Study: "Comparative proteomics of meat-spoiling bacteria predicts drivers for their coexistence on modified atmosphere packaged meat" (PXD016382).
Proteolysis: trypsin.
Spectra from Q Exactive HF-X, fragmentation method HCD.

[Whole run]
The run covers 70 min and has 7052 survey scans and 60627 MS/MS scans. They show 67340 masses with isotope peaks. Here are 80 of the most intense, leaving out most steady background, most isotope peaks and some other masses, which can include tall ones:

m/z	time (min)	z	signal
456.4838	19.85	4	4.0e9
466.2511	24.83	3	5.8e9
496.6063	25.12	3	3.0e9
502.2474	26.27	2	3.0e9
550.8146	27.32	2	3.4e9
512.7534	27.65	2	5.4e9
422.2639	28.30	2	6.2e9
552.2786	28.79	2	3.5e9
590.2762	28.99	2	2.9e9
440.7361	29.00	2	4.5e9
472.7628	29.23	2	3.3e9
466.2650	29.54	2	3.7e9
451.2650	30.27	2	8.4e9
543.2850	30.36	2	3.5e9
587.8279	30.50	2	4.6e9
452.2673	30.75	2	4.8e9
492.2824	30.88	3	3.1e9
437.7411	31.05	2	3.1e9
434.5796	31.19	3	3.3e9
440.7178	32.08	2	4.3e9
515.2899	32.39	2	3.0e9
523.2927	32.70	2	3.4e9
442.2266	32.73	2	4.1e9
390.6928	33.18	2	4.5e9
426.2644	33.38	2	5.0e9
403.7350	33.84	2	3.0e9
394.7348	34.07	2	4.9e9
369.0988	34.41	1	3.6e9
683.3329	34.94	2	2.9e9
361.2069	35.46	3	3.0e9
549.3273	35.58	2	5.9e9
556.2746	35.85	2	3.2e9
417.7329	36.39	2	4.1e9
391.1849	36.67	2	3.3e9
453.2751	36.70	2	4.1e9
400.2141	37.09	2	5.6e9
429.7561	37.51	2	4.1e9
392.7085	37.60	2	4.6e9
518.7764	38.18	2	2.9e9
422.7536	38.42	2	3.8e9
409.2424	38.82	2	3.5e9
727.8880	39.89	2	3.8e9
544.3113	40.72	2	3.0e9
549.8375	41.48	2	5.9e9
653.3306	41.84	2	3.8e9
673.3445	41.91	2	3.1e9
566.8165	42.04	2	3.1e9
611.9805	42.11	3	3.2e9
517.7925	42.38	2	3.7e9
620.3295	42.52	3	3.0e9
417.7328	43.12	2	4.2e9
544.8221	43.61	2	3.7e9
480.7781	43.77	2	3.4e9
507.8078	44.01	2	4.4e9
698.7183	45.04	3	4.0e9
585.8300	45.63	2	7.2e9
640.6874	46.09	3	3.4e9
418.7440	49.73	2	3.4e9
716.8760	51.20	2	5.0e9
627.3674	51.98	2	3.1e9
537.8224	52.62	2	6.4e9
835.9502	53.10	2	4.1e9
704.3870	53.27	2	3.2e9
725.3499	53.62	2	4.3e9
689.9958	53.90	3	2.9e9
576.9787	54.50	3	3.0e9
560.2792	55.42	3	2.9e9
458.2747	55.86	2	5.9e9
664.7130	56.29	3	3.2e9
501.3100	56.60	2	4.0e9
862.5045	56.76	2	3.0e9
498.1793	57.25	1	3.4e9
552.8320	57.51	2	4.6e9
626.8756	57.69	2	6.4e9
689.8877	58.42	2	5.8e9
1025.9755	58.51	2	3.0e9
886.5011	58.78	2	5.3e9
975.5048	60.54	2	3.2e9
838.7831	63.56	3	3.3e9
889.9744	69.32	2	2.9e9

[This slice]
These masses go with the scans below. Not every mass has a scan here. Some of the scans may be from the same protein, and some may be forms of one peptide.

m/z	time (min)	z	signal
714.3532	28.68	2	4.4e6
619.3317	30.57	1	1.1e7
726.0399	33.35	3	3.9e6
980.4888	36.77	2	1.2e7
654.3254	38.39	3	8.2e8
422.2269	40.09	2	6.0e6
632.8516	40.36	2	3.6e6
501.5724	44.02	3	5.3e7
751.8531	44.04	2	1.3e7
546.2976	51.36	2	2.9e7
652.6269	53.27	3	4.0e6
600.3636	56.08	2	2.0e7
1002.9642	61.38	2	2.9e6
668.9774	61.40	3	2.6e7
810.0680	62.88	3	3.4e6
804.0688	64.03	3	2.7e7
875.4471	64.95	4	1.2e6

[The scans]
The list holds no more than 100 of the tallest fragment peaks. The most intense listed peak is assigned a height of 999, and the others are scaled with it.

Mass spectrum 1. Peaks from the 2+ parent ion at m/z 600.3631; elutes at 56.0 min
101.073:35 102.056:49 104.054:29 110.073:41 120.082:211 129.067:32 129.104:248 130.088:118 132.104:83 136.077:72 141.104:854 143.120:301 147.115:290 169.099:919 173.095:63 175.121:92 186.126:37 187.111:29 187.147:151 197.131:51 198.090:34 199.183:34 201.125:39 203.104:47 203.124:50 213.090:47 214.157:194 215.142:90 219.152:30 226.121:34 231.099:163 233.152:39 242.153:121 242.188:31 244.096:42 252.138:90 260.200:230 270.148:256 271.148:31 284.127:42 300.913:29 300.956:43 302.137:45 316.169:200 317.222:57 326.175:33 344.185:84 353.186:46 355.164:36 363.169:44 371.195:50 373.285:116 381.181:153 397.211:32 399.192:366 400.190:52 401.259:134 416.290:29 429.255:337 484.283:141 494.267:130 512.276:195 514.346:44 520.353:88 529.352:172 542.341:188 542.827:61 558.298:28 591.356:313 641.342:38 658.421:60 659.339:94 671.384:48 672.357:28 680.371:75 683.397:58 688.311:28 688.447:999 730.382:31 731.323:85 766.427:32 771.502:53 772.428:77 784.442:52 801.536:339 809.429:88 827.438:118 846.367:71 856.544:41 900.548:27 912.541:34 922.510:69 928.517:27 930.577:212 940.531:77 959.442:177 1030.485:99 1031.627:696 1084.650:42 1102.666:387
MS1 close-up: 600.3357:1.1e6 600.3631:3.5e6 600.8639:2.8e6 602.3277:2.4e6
Likeliest peptide: PATELPAFIIK
Reliability: firm
From: UDP-galactopyranose mutase (glf, A0AB35FXB1)
Matched peaks:
imm E	102.06
imm F	120.08
y1-H2O	129.10
y1-NH3	130.09
a2	141.10
y1	147.12
b2	169.10
internal-AT	173.10
internal-TE-CO	203.10
internal-TE-H2O	213.09
internal-TE	231.10
a3	242.15
y2-H2O	242.19
b3-H2O	252.14
y2	260.20
b3	270.15
internal-ATE-H2O	284.13
internal-ATE	302.14
internal-PAF	316.17
internal-TEL-H2O	326.18
internal-TEL	344.19
a4	371.20
y3	373.29
b4-H2O	381.18
b4	399.19
internal-LPAF	429.26
a5	484.28
b5-H2O	494.27
b5	512.28
y4	520.35
internal-PAFII	542.34
y10-H2O^2	542.83
prec-H2O^2	591.36
b7	680.37
y6	688.45
y7	801.54
b8-H2O	809.43
b8	827.44
b9-H2O	922.51
y8	930.58
b9	940.53
y9	1031.63
y10-H2O	1084.65
y10	1102.67

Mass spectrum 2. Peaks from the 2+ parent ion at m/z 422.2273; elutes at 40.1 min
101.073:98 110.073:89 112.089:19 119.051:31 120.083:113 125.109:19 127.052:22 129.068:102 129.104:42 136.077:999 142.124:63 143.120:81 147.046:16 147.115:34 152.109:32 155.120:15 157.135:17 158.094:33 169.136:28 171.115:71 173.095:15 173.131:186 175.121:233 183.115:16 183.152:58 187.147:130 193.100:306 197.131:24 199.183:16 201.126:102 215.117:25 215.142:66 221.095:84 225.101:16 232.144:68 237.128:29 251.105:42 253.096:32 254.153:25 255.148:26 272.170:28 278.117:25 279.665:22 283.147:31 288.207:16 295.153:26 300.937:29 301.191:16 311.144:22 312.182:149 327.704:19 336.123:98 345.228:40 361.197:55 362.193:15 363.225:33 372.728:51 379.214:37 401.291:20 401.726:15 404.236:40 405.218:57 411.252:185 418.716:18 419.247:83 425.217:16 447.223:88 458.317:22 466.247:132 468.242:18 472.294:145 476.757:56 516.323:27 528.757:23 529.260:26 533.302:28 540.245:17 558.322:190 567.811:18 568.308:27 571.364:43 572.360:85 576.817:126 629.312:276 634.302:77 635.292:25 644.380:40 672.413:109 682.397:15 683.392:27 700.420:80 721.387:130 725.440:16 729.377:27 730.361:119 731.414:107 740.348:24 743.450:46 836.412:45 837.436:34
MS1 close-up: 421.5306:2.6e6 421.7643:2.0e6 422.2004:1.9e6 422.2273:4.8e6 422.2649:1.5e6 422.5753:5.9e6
Likeliest peptide: LTYSFGR
Reliability: firm
From: Amino acid permease (KII88_07355, A0AB35G051)
Matched peaks:
imm R-NH3	112.09
imm F	120.08
imm Y	136.08
y1-NH3	158.09
y1	175.12
a2	187.15
b2-H2O	197.13
y2-NH3	215.12
b2	215.14
y2	232.14
y3	379.21
y4	466.25
y5	629.31
y6	730.36
Likely also present: ISIDHQNLIGR [z=3] - b2 201.13, y3 345.23, y4 458.32, y5 572.36, y6 700.42

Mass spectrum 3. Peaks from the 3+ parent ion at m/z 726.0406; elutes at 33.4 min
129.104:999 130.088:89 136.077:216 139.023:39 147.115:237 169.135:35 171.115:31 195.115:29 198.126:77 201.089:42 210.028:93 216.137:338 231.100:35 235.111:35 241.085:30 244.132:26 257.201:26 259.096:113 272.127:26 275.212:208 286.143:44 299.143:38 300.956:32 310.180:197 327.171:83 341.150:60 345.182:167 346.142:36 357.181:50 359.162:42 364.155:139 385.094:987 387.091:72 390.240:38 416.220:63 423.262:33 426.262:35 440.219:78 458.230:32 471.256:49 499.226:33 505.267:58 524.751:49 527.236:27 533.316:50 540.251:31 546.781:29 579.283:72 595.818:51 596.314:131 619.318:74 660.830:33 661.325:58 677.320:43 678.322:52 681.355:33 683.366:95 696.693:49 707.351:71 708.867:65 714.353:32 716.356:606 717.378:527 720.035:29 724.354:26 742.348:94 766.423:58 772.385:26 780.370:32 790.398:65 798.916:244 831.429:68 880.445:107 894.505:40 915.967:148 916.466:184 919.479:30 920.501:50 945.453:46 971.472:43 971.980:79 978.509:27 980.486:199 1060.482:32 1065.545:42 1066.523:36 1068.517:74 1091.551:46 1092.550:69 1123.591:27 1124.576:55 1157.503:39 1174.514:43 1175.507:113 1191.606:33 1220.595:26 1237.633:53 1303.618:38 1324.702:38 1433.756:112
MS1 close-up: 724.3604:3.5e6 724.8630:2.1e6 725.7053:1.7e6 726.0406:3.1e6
Likeliest peptide: SKEAYYPVNNDKNTQIYK isolated at M+1
Reliability: firm
From: UDP-galactopyranose mutase (glf, A0AB35FXB1)
Matched peaks:
y1-H2O	129.10
y1-NH3	130.09
imm Y	136.08
y1	147.12
b2-H2O	198.13
b2	216.14
y2	310.18
b3-H2O	327.17
b3	345.18
internal-EAY-H2O	346.14
internal-EAY	364.16
b4	416.22
y3	423.26
y4-H2O	533.32
internal-PVNND	540.25
b5	579.28
y10^2	619.32
y17^3	696.69
y12-NH3^2	708.87
a6	714.35
y12^2	717.38
prec-NH3^3	720.04
b6	742.35
y6	766.42
y13-NH3^2	790.40
y13^2	798.92
y14^2	880.45
y7	894.51
y15^2	915.97
y15^2 isotope	916.47
y16-H2O^2	971.47
y16-NH3^2	971.98
y16^2	980.49
y9	1123.59
y10-NH3	1220.60
y10	1237.63
y12	1433.76

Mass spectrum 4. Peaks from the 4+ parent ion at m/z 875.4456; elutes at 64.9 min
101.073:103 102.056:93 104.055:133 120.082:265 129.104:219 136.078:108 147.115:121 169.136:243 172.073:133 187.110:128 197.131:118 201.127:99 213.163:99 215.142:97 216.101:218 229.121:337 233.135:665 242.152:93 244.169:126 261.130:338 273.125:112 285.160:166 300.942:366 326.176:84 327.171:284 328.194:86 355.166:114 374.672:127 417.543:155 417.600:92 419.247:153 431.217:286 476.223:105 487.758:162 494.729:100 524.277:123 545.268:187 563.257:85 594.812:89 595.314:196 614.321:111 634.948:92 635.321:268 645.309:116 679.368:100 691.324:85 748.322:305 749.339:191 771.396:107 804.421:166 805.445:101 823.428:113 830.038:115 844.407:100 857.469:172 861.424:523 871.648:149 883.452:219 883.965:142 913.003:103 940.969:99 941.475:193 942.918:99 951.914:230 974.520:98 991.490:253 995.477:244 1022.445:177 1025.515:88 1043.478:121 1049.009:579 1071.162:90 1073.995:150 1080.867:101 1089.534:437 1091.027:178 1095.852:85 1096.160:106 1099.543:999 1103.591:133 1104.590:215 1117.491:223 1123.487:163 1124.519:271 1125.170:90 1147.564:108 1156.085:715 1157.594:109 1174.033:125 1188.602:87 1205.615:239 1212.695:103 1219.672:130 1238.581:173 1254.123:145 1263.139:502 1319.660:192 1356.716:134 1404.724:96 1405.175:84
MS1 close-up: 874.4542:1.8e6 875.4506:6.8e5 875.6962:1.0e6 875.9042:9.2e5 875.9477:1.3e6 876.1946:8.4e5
Likeliest peptide: M[+15.9949]LSQSQGLIDVLTDTDFFDHKETLLSEFPR
Reliability: firm
From: UDP-galactopyranose mutase (glf, A0AB35FXB1)
Matched peaks:
imm Q	101.07
imm E	102.06
imm M	104.06
imm F	120.08
b2-CH4SO	197.13
internal-LS	201.13
internal-VL	213.16
internal-LT	215.14
internal-SQ	216.10
internal-ID	229.12
a2	233.14
b2	261.13
y3	419.25
internal-LTDT	431.22
b4	476.22
b5	563.26
y5	635.32
b6	691.32
b7	748.32
b8-NH3	844.41
b8	861.42
y14^2	883.45
y15^2	940.97
y15^2 isotope	941.48
b9	974.52
y16^2	991.49
y17^2	1049.01
b10	1089.53
y18-NH3^2	1091.03
y18^2	1099.54
y19-NH3^2	1147.56
y19^2	1156.09
b11	1188.60
y20^2	1205.62
y10	1219.67
y21-H2O^2	1254.12
y21^2	1263.14
y22^2	1319.66
y11	1356.72
y24^2	1404.72

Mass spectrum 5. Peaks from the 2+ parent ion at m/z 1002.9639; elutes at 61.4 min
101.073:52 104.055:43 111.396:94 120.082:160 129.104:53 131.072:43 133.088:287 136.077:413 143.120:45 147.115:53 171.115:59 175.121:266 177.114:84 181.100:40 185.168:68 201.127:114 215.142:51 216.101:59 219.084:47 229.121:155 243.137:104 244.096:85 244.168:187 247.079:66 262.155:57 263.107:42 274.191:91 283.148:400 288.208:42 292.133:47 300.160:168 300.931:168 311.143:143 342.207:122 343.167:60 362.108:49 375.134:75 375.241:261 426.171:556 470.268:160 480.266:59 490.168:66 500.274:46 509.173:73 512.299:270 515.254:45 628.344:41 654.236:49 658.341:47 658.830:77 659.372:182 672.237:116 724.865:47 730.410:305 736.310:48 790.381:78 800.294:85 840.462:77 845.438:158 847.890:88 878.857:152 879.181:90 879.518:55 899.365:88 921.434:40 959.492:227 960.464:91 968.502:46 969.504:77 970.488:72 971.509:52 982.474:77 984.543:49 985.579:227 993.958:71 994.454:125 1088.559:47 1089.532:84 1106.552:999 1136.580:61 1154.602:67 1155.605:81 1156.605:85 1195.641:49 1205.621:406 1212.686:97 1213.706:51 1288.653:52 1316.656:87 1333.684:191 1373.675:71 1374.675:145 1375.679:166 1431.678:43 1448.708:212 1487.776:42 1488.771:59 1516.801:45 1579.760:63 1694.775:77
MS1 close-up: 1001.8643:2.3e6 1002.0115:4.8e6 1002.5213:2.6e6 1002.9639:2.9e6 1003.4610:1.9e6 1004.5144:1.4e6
Likeliest peptide: YFDMDQVFNDAFHTVR
Reliability: firm
From: UDP-galactopyranose mutase (glf, A0AB35FXB1)
Matched peaks:
imm Q	101.07
imm M	104.06
imm F	120.08
imm Y	136.08
y1	175.12
internal-TV	201.13
internal-DQ-CO	216.10
internal-DM-CO	219.08
internal-DQ	244.10
internal-DM	247.08
internal-FD	263.11
y2	274.19
a2	283.15
b2	311.14
internal-DQV	343.17
internal-DMD	362.11
y3	375.24
b3	426.17
internal-DMDQ	490.17
internal-FDMD	509.17
y4	512.30
b5-H2O	654.24
y11-H2O^2	658.34
y11-NH3^2	658.83
y5	659.37
b5	672.24
y12^2	724.87
y6	730.41
y13^2	790.38
b6	800.29
y7	845.44
y14^2	847.89
b7	899.37
y15^2	921.43
y8	959.49
prec-H2O^2	993.96
prec-NH3^2	994.45
y9-NH3	1089.53
y9	1106.55
y10	1205.62
y11-NH3	1316.66
y11	1333.68
y12-NH3	1431.68
y12	1448.71
y13	1579.76
y14	1694.78

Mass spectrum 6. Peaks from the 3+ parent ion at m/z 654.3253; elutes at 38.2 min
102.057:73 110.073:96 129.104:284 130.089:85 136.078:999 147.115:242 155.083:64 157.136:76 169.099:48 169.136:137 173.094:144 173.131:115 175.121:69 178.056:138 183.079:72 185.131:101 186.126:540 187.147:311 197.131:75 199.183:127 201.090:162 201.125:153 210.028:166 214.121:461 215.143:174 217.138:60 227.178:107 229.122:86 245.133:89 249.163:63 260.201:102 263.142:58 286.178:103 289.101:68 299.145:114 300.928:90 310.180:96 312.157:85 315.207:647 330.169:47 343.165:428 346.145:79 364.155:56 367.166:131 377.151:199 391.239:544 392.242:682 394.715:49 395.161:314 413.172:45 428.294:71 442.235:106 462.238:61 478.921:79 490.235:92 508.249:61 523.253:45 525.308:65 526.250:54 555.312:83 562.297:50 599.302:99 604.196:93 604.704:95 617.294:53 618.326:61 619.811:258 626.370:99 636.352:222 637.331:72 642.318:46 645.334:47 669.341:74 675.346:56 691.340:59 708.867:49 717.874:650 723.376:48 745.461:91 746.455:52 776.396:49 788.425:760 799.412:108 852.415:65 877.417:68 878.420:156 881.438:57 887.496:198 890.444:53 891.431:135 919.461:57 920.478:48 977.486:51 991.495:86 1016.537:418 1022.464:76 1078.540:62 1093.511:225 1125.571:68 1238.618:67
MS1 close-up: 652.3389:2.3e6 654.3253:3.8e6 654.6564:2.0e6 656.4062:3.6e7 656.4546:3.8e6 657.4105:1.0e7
Likeliest peptide: EAYYPVN[+0.9840]NDKNTQIYK
Reliability: fair
Alternative assignments: EAYYPVNNDKN[+0.9840]TQIYK - speculative; EAYYPVNN[+0.9840]DKNTQIYK - speculative
These differ only in where the modification sits.
From: UDP-galactopyranose mutase (glf, A0AB35FXB1)
Matched peaks (top candidate):
a1	102.06
y1-H2O	129.10
y1-NH3	130.09
imm Y	136.08
y1	147.12
a2	173.09
b2-H2O	183.08
b2	201.09
y2	310.18
internal-PVN[+0.9840]	312.16
b3-H2O	346.15
b3	364.16
y9^2	562.30
y10^2	619.81
y11^2	669.34
y12-H2O^2	708.87
y12^2	717.87
y13^2	799.41
y10	1238.62

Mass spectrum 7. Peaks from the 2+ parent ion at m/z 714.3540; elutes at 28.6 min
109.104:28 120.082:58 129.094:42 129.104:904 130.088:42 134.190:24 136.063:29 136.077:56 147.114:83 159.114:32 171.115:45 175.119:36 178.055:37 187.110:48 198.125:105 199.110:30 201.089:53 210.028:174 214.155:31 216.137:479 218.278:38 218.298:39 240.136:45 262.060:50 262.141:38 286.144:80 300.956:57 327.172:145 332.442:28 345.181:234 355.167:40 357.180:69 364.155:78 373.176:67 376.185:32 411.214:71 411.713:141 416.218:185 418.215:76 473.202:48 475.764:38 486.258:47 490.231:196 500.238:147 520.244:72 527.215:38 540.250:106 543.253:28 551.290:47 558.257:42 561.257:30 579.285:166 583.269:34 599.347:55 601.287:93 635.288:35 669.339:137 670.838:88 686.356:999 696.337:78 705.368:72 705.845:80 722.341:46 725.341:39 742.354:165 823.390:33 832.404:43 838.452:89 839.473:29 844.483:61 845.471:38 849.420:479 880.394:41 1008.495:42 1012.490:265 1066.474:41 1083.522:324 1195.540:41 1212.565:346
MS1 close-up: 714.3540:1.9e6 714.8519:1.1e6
Likeliest peptide: SKEAYYPVNNDK
Reliability: firm
From: UDP-galactopyranose mutase (glf, A0AB35FXB1)
Matched peaks:
y1-H2O	129.10
y1-NH3	130.09
imm Y	136.08
y1	147.11
b2-H2O	198.13
b2-NH3	199.11
internal-EA	201.09
b2	216.14
y2	262.14
b3-H2O	327.17
b3	345.18
internal-EAY	364.16
y3	376.19
b4	416.22
y4-NH3	473.20
y4	490.23
internal-PVNND	540.25
a5	551.29
b5	579.29
y11^2	670.84
y6	686.36
prec-NH3^2	705.85
b6	742.35
y7-NH3	832.40
y7	849.42
y8	1012.49
y9	1083.52
y10-NH3	1195.54
y10	1212.57

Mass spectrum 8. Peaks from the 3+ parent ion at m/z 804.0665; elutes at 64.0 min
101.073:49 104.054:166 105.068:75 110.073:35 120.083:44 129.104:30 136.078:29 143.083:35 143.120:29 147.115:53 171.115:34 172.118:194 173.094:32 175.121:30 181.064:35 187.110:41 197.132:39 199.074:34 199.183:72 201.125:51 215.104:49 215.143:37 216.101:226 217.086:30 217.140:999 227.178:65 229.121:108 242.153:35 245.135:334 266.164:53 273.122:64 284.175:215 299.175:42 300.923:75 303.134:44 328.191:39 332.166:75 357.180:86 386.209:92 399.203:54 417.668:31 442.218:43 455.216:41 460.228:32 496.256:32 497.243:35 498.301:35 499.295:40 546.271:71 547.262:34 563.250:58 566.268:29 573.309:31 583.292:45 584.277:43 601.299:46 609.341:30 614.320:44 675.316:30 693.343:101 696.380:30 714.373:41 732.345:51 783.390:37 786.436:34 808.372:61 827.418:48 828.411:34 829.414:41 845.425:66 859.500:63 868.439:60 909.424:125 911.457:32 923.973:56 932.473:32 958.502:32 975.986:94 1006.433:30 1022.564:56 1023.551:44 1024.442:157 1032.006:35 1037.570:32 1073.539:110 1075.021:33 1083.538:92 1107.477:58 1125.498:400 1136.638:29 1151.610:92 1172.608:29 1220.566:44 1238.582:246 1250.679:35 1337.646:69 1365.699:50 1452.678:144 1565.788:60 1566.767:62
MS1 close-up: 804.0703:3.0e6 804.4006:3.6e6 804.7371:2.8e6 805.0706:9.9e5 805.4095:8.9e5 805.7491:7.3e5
Likeliest peptide: MLSQSQGLIDVLTDTDFFDHK
Reliability: firm
From: UDP-galactopyranose mutase (glf, A0AB35FXB1)
Matched peaks:
imm Q	101.07
imm M	104.05
imm H	110.07
imm F	120.08
y1-H2O	129.10
internal-GL-CO	143.12
y1	147.12
internal-GL	171.12
internal-DV-CO	187.11
internal-LT-H2O	197.13
internal-TD-H2O	199.07
internal-LI-CO	199.18
internal-LS	201.13
internal-DV	215.10
internal-LT	215.14
internal-SQ	216.10
internal-TD	217.09
a2	217.14
internal-LI	227.18
internal-ID	229.12
b2	245.14
y2-H2O	266.16
internal-SQG	273.12
y2	284.18
internal-QGL	299.18
internal-SQS	303.13
internal-IDV	328.19
b3	332.17
internal-SQGL	386.21
y3	399.20
b4-H2O	442.22
y7^2	455.22
b4	460.23
y4	546.27
b5	547.26
y9^2	563.25
b6	675.32
y5	693.34
b7	732.35
y13^2	783.39
y6	808.37
b8-H2O	827.42
b8-NH3	828.41
b8	845.43
y15^2	868.44
y7	909.42
y16-NH3^2	923.97
y16^2	932.47
b9	958.50
y17^2	975.99
y8-H2O	1006.43
y8	1024.44
b10	1073.54
y19-NH3^2	1075.02
y19^2	1083.54
y9-H2O	1107.48
y9	1125.50
b11	1172.61
y10-H2O	1220.57
y10	1238.58
y11	1337.65
y12	1452.68
y13	1565.79

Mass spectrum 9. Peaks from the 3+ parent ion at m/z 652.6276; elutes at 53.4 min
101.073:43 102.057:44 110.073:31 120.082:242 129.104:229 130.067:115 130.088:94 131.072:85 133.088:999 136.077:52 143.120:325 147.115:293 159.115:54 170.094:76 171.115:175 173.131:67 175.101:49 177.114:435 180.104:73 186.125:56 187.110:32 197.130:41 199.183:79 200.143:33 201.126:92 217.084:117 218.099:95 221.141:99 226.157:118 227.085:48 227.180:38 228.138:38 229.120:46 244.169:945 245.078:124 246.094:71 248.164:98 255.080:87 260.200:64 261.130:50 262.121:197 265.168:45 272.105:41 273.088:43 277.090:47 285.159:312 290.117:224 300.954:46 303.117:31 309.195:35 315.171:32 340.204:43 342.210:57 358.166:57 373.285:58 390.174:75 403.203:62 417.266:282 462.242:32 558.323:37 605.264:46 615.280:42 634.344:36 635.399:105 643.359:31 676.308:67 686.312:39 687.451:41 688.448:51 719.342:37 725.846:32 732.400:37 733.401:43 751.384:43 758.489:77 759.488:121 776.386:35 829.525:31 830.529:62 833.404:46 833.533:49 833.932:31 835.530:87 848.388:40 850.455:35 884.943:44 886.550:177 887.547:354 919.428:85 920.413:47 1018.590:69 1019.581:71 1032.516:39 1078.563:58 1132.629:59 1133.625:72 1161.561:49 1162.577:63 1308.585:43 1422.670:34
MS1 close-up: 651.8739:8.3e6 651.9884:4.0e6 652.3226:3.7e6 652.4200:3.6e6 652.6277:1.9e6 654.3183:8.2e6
Likeliest peptide: DEFNVAADFNFAHDDTK
Reliability: good
From: UDP-galactopyranose mutase (glf, A0AB35FXB1)
Matched peaks:
imm E	102.06
imm H	110.07
imm F	120.08
y1-H2O	129.10
y1-NH3	130.09
y1	147.12
a2	217.08
b2	245.08
y2	248.16
b5	605.26
y5	615.28
y12^2	676.31
y6	686.31
y13^2	725.85

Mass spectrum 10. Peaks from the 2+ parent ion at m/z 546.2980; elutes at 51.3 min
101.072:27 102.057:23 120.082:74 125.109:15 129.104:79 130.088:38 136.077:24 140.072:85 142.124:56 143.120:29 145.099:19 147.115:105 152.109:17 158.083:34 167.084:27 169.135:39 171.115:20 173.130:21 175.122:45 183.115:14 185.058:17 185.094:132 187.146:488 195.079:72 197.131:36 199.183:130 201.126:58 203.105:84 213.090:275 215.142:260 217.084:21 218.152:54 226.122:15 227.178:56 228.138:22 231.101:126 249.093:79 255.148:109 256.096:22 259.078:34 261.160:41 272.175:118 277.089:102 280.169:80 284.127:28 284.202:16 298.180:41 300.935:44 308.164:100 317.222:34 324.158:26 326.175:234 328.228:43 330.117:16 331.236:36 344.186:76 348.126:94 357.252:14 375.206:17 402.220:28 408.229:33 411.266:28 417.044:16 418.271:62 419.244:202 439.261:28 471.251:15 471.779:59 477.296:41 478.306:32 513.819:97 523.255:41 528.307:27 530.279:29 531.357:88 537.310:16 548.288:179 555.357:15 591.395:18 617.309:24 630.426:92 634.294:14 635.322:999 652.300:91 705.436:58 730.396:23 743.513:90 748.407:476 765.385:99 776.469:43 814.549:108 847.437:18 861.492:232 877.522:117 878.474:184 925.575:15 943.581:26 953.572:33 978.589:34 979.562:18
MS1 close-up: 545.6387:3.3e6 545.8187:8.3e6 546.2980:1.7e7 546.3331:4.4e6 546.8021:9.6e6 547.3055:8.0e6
Likeliest peptide: ETLLSEFPR
Reliability: firm
From: UDP-galactopyranose mutase (glf, A0AB35FXB1)
Matched peaks:
a1	102.06
imm F	120.08
internal-LS-CO	173.13
y1	175.12
internal-LS-H2O	183.12
internal-TL-CO	187.15
internal-TL-H2O	197.13
internal-LL-CO	199.18
internal-LS	201.13
a2	203.11
b2-H2O	213.09
internal-TL	215.14
internal-SE	217.08
internal-LL	227.18
b2	231.10
y2-NH3	255.15
y2	272.18
b3-H2O	326.18
internal-TLL	328.23
b3	344.19
y3-NH3	402.22
y3	419.24
b4-H2O	439.26
y4-H2O	530.28
y4	548.29
y5-H2O	617.31
y5	635.32
y6-H2O	730.40
y6	748.41
y7	861.49
Likely also present: M[+15.9949]EALVLTGIK [z=2] - y1 147.12, b2 277.09, y3 317.22, b3 348.13, y4 418.27, y5 531.36, y6 630.43, y7 743.51, y8 814.55

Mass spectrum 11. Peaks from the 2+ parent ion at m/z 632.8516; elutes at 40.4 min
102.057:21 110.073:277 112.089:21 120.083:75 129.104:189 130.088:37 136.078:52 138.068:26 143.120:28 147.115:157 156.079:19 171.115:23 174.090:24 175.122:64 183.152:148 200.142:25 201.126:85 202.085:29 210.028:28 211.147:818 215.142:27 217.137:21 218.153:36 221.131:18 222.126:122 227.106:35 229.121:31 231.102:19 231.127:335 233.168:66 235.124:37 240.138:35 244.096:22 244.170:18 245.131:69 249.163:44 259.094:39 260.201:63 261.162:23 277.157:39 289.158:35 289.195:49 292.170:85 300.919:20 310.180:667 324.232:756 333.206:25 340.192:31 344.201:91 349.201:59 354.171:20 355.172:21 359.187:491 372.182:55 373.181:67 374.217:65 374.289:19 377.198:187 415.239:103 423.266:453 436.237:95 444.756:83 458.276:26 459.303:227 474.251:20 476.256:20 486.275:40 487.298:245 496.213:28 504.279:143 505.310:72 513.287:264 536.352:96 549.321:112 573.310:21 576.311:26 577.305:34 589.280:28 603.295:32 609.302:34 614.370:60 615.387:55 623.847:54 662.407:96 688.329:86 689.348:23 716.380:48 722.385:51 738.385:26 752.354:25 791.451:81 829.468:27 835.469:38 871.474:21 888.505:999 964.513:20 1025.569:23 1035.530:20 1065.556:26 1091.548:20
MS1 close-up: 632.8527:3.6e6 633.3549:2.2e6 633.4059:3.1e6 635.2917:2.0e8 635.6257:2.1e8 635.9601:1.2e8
Likeliest peptide: [-17.0265]-QKHPEIIFGGR
Reliability: firm
From: UDP-galactopyranose mutase (glf, A0AB35FXB1)
Matched peaks:
imm E	102.06
imm H	110.07
imm R-NH3	112.09
imm F	120.08
y1	175.12
b2-H2O	222.13
b2	240.14
internal-PEI	340.19
a3	349.20
b3-H2O	359.19
b3	377.20
b7^2	415.24
y4	436.24
y8^2	444.76
b4	474.25
y9-H2O^2	504.28
y9^2	513.29
y5	549.32
b5	603.30
prec-H2O^2	623.85
y6	662.41
b6	716.38
y7	791.45
b7	829.47
y8-NH3	871.47
y8	888.51
y9	1025.57
Likely also present: NSTEIILDM[+15.9949]SK [z=2] - y1 147.12, b2 202.09, y4 496.21, y5 609.30, y6 722.39, y7 835.47, y8 964.51, y9 1065.56

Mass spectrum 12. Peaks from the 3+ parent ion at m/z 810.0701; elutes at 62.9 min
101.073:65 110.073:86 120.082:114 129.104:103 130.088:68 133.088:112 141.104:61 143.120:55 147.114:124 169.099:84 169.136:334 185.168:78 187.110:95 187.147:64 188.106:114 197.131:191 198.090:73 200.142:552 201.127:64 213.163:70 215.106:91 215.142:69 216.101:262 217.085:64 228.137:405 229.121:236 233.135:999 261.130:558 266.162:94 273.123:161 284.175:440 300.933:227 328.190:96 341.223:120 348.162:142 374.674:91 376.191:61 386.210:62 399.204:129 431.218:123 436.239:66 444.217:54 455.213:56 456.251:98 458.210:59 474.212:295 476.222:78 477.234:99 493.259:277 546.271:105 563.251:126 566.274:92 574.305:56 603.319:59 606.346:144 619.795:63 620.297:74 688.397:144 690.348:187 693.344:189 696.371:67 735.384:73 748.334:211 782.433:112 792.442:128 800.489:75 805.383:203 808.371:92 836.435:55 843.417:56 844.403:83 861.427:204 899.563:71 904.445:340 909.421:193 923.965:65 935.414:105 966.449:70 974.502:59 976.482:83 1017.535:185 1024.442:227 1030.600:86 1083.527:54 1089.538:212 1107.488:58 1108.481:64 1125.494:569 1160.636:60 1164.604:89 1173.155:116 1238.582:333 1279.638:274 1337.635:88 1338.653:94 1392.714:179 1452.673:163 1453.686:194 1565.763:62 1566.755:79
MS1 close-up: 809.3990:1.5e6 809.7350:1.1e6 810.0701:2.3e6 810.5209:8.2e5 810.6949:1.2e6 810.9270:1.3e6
Likeliest peptide: M[+15.9949]LSQSQGLIDVLTDTDFFDHK isolated at M+2
Reliability: firm
From: UDP-galactopyranose mutase (glf, A0AB35FXB1)
Matched peaks:
imm Q	101.07
imm H	110.07
imm F	120.08
y1-H2O	129.10
y1-NH3	130.09
y1	147.11
internal-VL-CO	185.17
internal-DV-CO	187.11
internal-LT-CO	187.15
internal-SQ-CO	188.11
b2-CH4SO	197.13
internal-SQ-H2O	198.09
internal-LS	201.13
internal-VL	213.16
internal-DV	215.11
internal-LT	215.14
internal-SQ	216.10
internal-TD	217.09
internal-ID	229.12
a2	233.14
b2	261.13
y2-H2O	266.16
internal-SQG	273.12
y2	284.18
internal-IDV	328.19
b3	348.16
internal-SQGL	386.21
y3	399.20
internal-LTDT	431.22
y7^2	455.21
b4-H2O	458.21
b4	476.22
y4	546.27
b5	563.25
y10^2	619.80
y10^2 isotope	620.30
y5	693.34
b7	748.33
y6	808.37
b8-H2O	843.42
b8-NH3	844.40
b8	861.43
y7	909.42
y16-NH3^2	923.97
b9	974.50
y8	1024.44
y19^2	1083.53
b10	1089.54
y9-H2O	1107.49
y9-NH3	1108.48
y9	1125.49
y10	1238.58
y11	1337.64
y12	1452.67
y12 isotope	1453.69
y13	1565.76
y13 isotope	1566.76

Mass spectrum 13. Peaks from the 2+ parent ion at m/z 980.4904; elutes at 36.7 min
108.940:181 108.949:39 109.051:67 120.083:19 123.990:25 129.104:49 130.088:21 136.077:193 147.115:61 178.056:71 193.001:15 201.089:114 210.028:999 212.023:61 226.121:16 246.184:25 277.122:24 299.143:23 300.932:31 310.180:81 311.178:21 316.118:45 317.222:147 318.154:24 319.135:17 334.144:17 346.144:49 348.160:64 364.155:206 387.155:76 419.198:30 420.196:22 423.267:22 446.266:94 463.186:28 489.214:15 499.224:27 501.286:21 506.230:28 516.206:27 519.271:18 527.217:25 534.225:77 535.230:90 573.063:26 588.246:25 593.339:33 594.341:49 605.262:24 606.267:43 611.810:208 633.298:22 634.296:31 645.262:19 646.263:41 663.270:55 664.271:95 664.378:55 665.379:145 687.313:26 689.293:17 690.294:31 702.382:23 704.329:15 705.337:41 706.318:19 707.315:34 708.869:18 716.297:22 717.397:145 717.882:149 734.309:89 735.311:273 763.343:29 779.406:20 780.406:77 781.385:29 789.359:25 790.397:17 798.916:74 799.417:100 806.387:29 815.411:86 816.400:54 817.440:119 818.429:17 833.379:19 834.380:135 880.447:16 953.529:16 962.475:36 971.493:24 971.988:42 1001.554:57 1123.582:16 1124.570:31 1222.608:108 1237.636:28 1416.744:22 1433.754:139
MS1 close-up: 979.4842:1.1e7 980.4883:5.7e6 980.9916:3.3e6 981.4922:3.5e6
Likeliest peptide: EAYYPVNNDKNTQIYK
Reliability: firm
From: UDP-galactopyranose mutase (glf, A0AB35FXB1)
Matched peaks:
y1-H2O	129.10
y1-NH3	130.09
imm Y	136.08
y1	147.12
b2	201.09
y2	310.18
b3-H2O	346.14
b3	364.16
y3	423.27
a4	499.22
b4	527.22
b5-H2O	606.27
b6-H2O	705.34
y12-NH3^2	708.87
y13-NH3^2	790.40
y13^2	798.92
y13^2 isotope	799.42
y14^2	880.45
y9	1123.58
y10	1237.64
y12	1433.75

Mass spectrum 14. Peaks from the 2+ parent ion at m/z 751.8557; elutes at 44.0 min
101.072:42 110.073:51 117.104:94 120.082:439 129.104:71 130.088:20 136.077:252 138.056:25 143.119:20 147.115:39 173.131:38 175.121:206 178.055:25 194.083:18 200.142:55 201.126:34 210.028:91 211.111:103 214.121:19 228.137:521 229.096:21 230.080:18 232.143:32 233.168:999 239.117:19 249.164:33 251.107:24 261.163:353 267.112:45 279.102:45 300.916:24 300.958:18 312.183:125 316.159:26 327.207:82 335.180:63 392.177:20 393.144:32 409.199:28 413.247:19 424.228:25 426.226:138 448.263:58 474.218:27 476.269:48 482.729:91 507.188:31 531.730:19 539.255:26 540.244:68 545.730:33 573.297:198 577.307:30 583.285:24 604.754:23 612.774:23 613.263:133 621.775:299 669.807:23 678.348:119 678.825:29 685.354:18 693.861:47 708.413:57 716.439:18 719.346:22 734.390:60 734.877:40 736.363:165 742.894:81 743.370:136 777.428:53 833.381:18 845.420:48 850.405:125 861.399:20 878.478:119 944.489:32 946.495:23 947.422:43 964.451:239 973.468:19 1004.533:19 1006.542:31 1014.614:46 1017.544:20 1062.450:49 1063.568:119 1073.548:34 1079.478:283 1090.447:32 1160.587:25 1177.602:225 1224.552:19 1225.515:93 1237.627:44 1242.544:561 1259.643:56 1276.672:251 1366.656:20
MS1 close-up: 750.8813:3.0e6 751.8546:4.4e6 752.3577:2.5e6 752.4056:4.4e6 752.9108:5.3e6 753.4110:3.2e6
Likeliest peptide: FIYDNNYFNHR
Reliability: firm
From: UDP-galactopyranose mutase (glf, A0AB35FXB1)
Matched peaks:
imm H	110.07
imm F	120.08
imm Y	136.08
y1	175.12
internal-NN	229.10
internal-DN	230.08
a2	233.17
internal-YD-CO	251.11
b2	261.16
internal-YD	279.10
y2	312.18
internal-YDN	393.14
y3-NH3	409.20
b3	424.23
y3	426.23
y7-NH3^2	474.22
y7^2	482.73
internal-YDNN	507.19
y8-NH3^2	531.73
b4	539.26
y8^2	540.24
y4	573.30
y9-H2O^2	612.77
y9-NH3^2	613.26
y9^2	621.78
y10-NH3^2	669.81
y5	736.36
y6-NH3	833.38
y6	850.41
y7-NH3	947.42
y7	964.45
y8-NH3	1062.45
y8	1079.48
y9-NH3	1225.52
y9	1242.54
Likely also present: VQVNGQTVTELGMK [z=2] - y1 147.12, b2 228.14, b3 327.21, y3 335.18, y4 448.26, y5 577.31, y7 777.43, y8 878.48, y9 1006.54, y11 1177.60, y12 1276.67

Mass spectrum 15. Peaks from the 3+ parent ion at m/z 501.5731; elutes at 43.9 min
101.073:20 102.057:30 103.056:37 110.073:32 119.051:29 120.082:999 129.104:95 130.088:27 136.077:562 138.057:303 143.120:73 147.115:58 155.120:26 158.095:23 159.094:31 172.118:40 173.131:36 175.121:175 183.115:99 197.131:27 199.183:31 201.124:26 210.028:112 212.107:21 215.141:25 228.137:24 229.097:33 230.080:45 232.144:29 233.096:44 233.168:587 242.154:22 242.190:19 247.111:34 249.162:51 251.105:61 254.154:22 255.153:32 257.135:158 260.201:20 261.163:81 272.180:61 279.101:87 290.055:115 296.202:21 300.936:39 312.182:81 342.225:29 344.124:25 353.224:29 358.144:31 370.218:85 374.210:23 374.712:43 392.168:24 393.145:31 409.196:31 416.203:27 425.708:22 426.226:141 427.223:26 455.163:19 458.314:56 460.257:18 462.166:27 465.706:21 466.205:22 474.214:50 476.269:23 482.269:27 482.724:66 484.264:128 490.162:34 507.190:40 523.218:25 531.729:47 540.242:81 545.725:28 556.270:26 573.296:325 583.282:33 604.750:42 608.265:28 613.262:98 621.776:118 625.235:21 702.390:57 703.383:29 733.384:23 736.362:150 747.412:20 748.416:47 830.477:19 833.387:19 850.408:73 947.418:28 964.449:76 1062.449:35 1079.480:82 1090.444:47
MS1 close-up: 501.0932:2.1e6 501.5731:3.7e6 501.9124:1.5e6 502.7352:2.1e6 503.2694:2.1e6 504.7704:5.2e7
The same neutral mass as scan 14, at another charge and at about the same time. Shared peaks include scan 14's y4, y5, y6, y7, y7^2, y8, y8^2 and y9^2.
Likeliest peptide: FIYDNNYFNHR
Reliability: firm
From: UDP-galactopyranose mutase (glf, A0AB35FXB1)
Matched peaks:
imm H	110.07
imm F	120.08
imm Y	136.08
y1-NH3	158.10
y1	175.12
internal-NN	229.10
internal-DN	230.08
a2	233.17
internal-YD-CO	251.11
b2	261.16
internal-YD	279.10
y2	312.18
internal-DNN	344.12
internal-YDN	393.15
y3-NH3	409.20
y6^2	425.71
y3	426.23
y7-NH3^2	474.21
y7^2	482.72
internal-YDNN	507.19
y8-NH3^2	531.73
y8^2	540.24
y4-NH3	556.27
y4	573.30
y9-NH3^2	613.26
y9^2	621.78
y5	736.36
y6-NH3	833.39
y6	850.41
y7-NH3	947.42
y7	964.45
y8-NH3	1062.45
y8	1079.48

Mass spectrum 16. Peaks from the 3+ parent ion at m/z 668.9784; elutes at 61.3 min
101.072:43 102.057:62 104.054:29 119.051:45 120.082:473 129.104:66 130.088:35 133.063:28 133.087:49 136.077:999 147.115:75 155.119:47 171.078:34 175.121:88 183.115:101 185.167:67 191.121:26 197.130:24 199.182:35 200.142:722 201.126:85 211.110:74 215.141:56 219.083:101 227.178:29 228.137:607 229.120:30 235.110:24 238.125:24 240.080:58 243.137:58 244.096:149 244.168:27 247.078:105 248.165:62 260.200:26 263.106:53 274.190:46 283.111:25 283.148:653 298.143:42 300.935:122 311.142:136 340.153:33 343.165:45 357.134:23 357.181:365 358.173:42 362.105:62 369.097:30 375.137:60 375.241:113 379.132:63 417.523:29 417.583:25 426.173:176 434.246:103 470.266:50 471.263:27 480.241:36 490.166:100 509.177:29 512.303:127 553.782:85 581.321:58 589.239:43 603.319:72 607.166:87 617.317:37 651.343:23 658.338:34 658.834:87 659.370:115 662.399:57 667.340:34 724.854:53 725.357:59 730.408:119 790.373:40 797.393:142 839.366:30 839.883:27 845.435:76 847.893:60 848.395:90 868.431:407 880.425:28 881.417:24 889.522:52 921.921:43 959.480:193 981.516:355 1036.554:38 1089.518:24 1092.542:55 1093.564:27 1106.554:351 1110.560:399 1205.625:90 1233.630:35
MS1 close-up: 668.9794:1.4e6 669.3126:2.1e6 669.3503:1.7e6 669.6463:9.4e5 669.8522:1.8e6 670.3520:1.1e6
Same neutral mass as scan 5, at another charge and at about the same time. Shared peaks include scan 5's y6, y7, y8, y9, y10, y12^2, y13^2 and y14^2.
Likeliest peptide: YFDMDQVFNDAFHTVR
Reliability: firm
From: UDP-galactopyranose mutase (glf, A0AB35FXB1)
Matched peaks:
imm Q	101.07
imm M	104.05
imm F	120.08
imm Y	136.08
y1	175.12
internal-TV-H2O	183.12
internal-TV	201.13
internal-DM-CO	219.08
internal-FD-CO	235.11
internal-DQ	244.10
internal-DM	247.08
internal-FD	263.11
y2	274.19
a2	283.15
b2	311.14
internal-DQV	343.17
internal-DMD	362.11
internal-MDQ	375.14
y3	375.24
b3	426.17
y8^2	480.24
internal-DMDQ	490.17
internal-FDMD	509.18
y4	512.30
y9^2	553.78
y10^2	603.32
y11-H2O^2	658.34
y11-NH3^2	658.83
y5	659.37
y11^2	667.34
y12^2	724.85
y12^2 isotope	725.36
y6	730.41
y13^2	790.37
y14-NH3^2	839.37
y7	845.44
y14^2	847.89
y14^2 isotope	848.40
y8	959.48
y9-NH3	1089.52
y9	1106.55
y10	1205.63
Likely also present: NLEIAESFWTK [z=2] - y1 147.12, b2 228.14, y2 248.17, b3 357.18, y3 434.25, b4 470.27, y6 797.39, y7 868.43, y8 981.52, y9 1110.56

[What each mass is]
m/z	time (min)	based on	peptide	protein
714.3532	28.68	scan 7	SKEAYYPVNNDK	glf
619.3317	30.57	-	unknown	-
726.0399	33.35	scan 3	SKEAYYPVNNDKNTQIYK isolated at M+1	glf
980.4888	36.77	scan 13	EAYYPVNNDKNTQIYK	glf
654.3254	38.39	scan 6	EAYYPVN[+0.9840]NDKNTQIYK (site uncertain)	glf
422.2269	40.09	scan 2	LTYSFGR	Amino acid permease (A0AB35G051)
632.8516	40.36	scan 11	[-17.0265]-QKHPEIIFGGR	glf
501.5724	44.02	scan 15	FIYDNNYFNHR	glf
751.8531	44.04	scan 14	FIYDNNYFNHR	glf
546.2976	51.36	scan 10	ETLLSEFPR	glf
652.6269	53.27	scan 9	DEFNVAADFNFAHDDTK	glf
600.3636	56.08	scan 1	PATELPAFIIK	glf
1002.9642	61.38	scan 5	YFDMDQVFNDAFHTVR	glf
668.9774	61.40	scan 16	YFDMDQVFNDAFHTVR	glf
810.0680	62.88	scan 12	M[+15.9949]LSQSQGLIDVLTDTDFFDHK isolated at M+2	glf
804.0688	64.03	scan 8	MLSQSQGLIDVLTDTDFFDHK	glf
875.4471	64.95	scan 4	M[+15.9949]LSQSQGLIDVLTDTDFFDHKETLLSEFPR	glf

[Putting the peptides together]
- Scans 1, 3, 4, 5, 6, 7, 8, 9, 10, 11, 12, 13, 14, 15 and 16: 11 peptides of UDP-galactopyranose mutase (glf, A0AB35FXB1). These scans cover residues 171-181, 187-197, 213-242, 323-340, 348-358 and 364-396 of its 396 residues.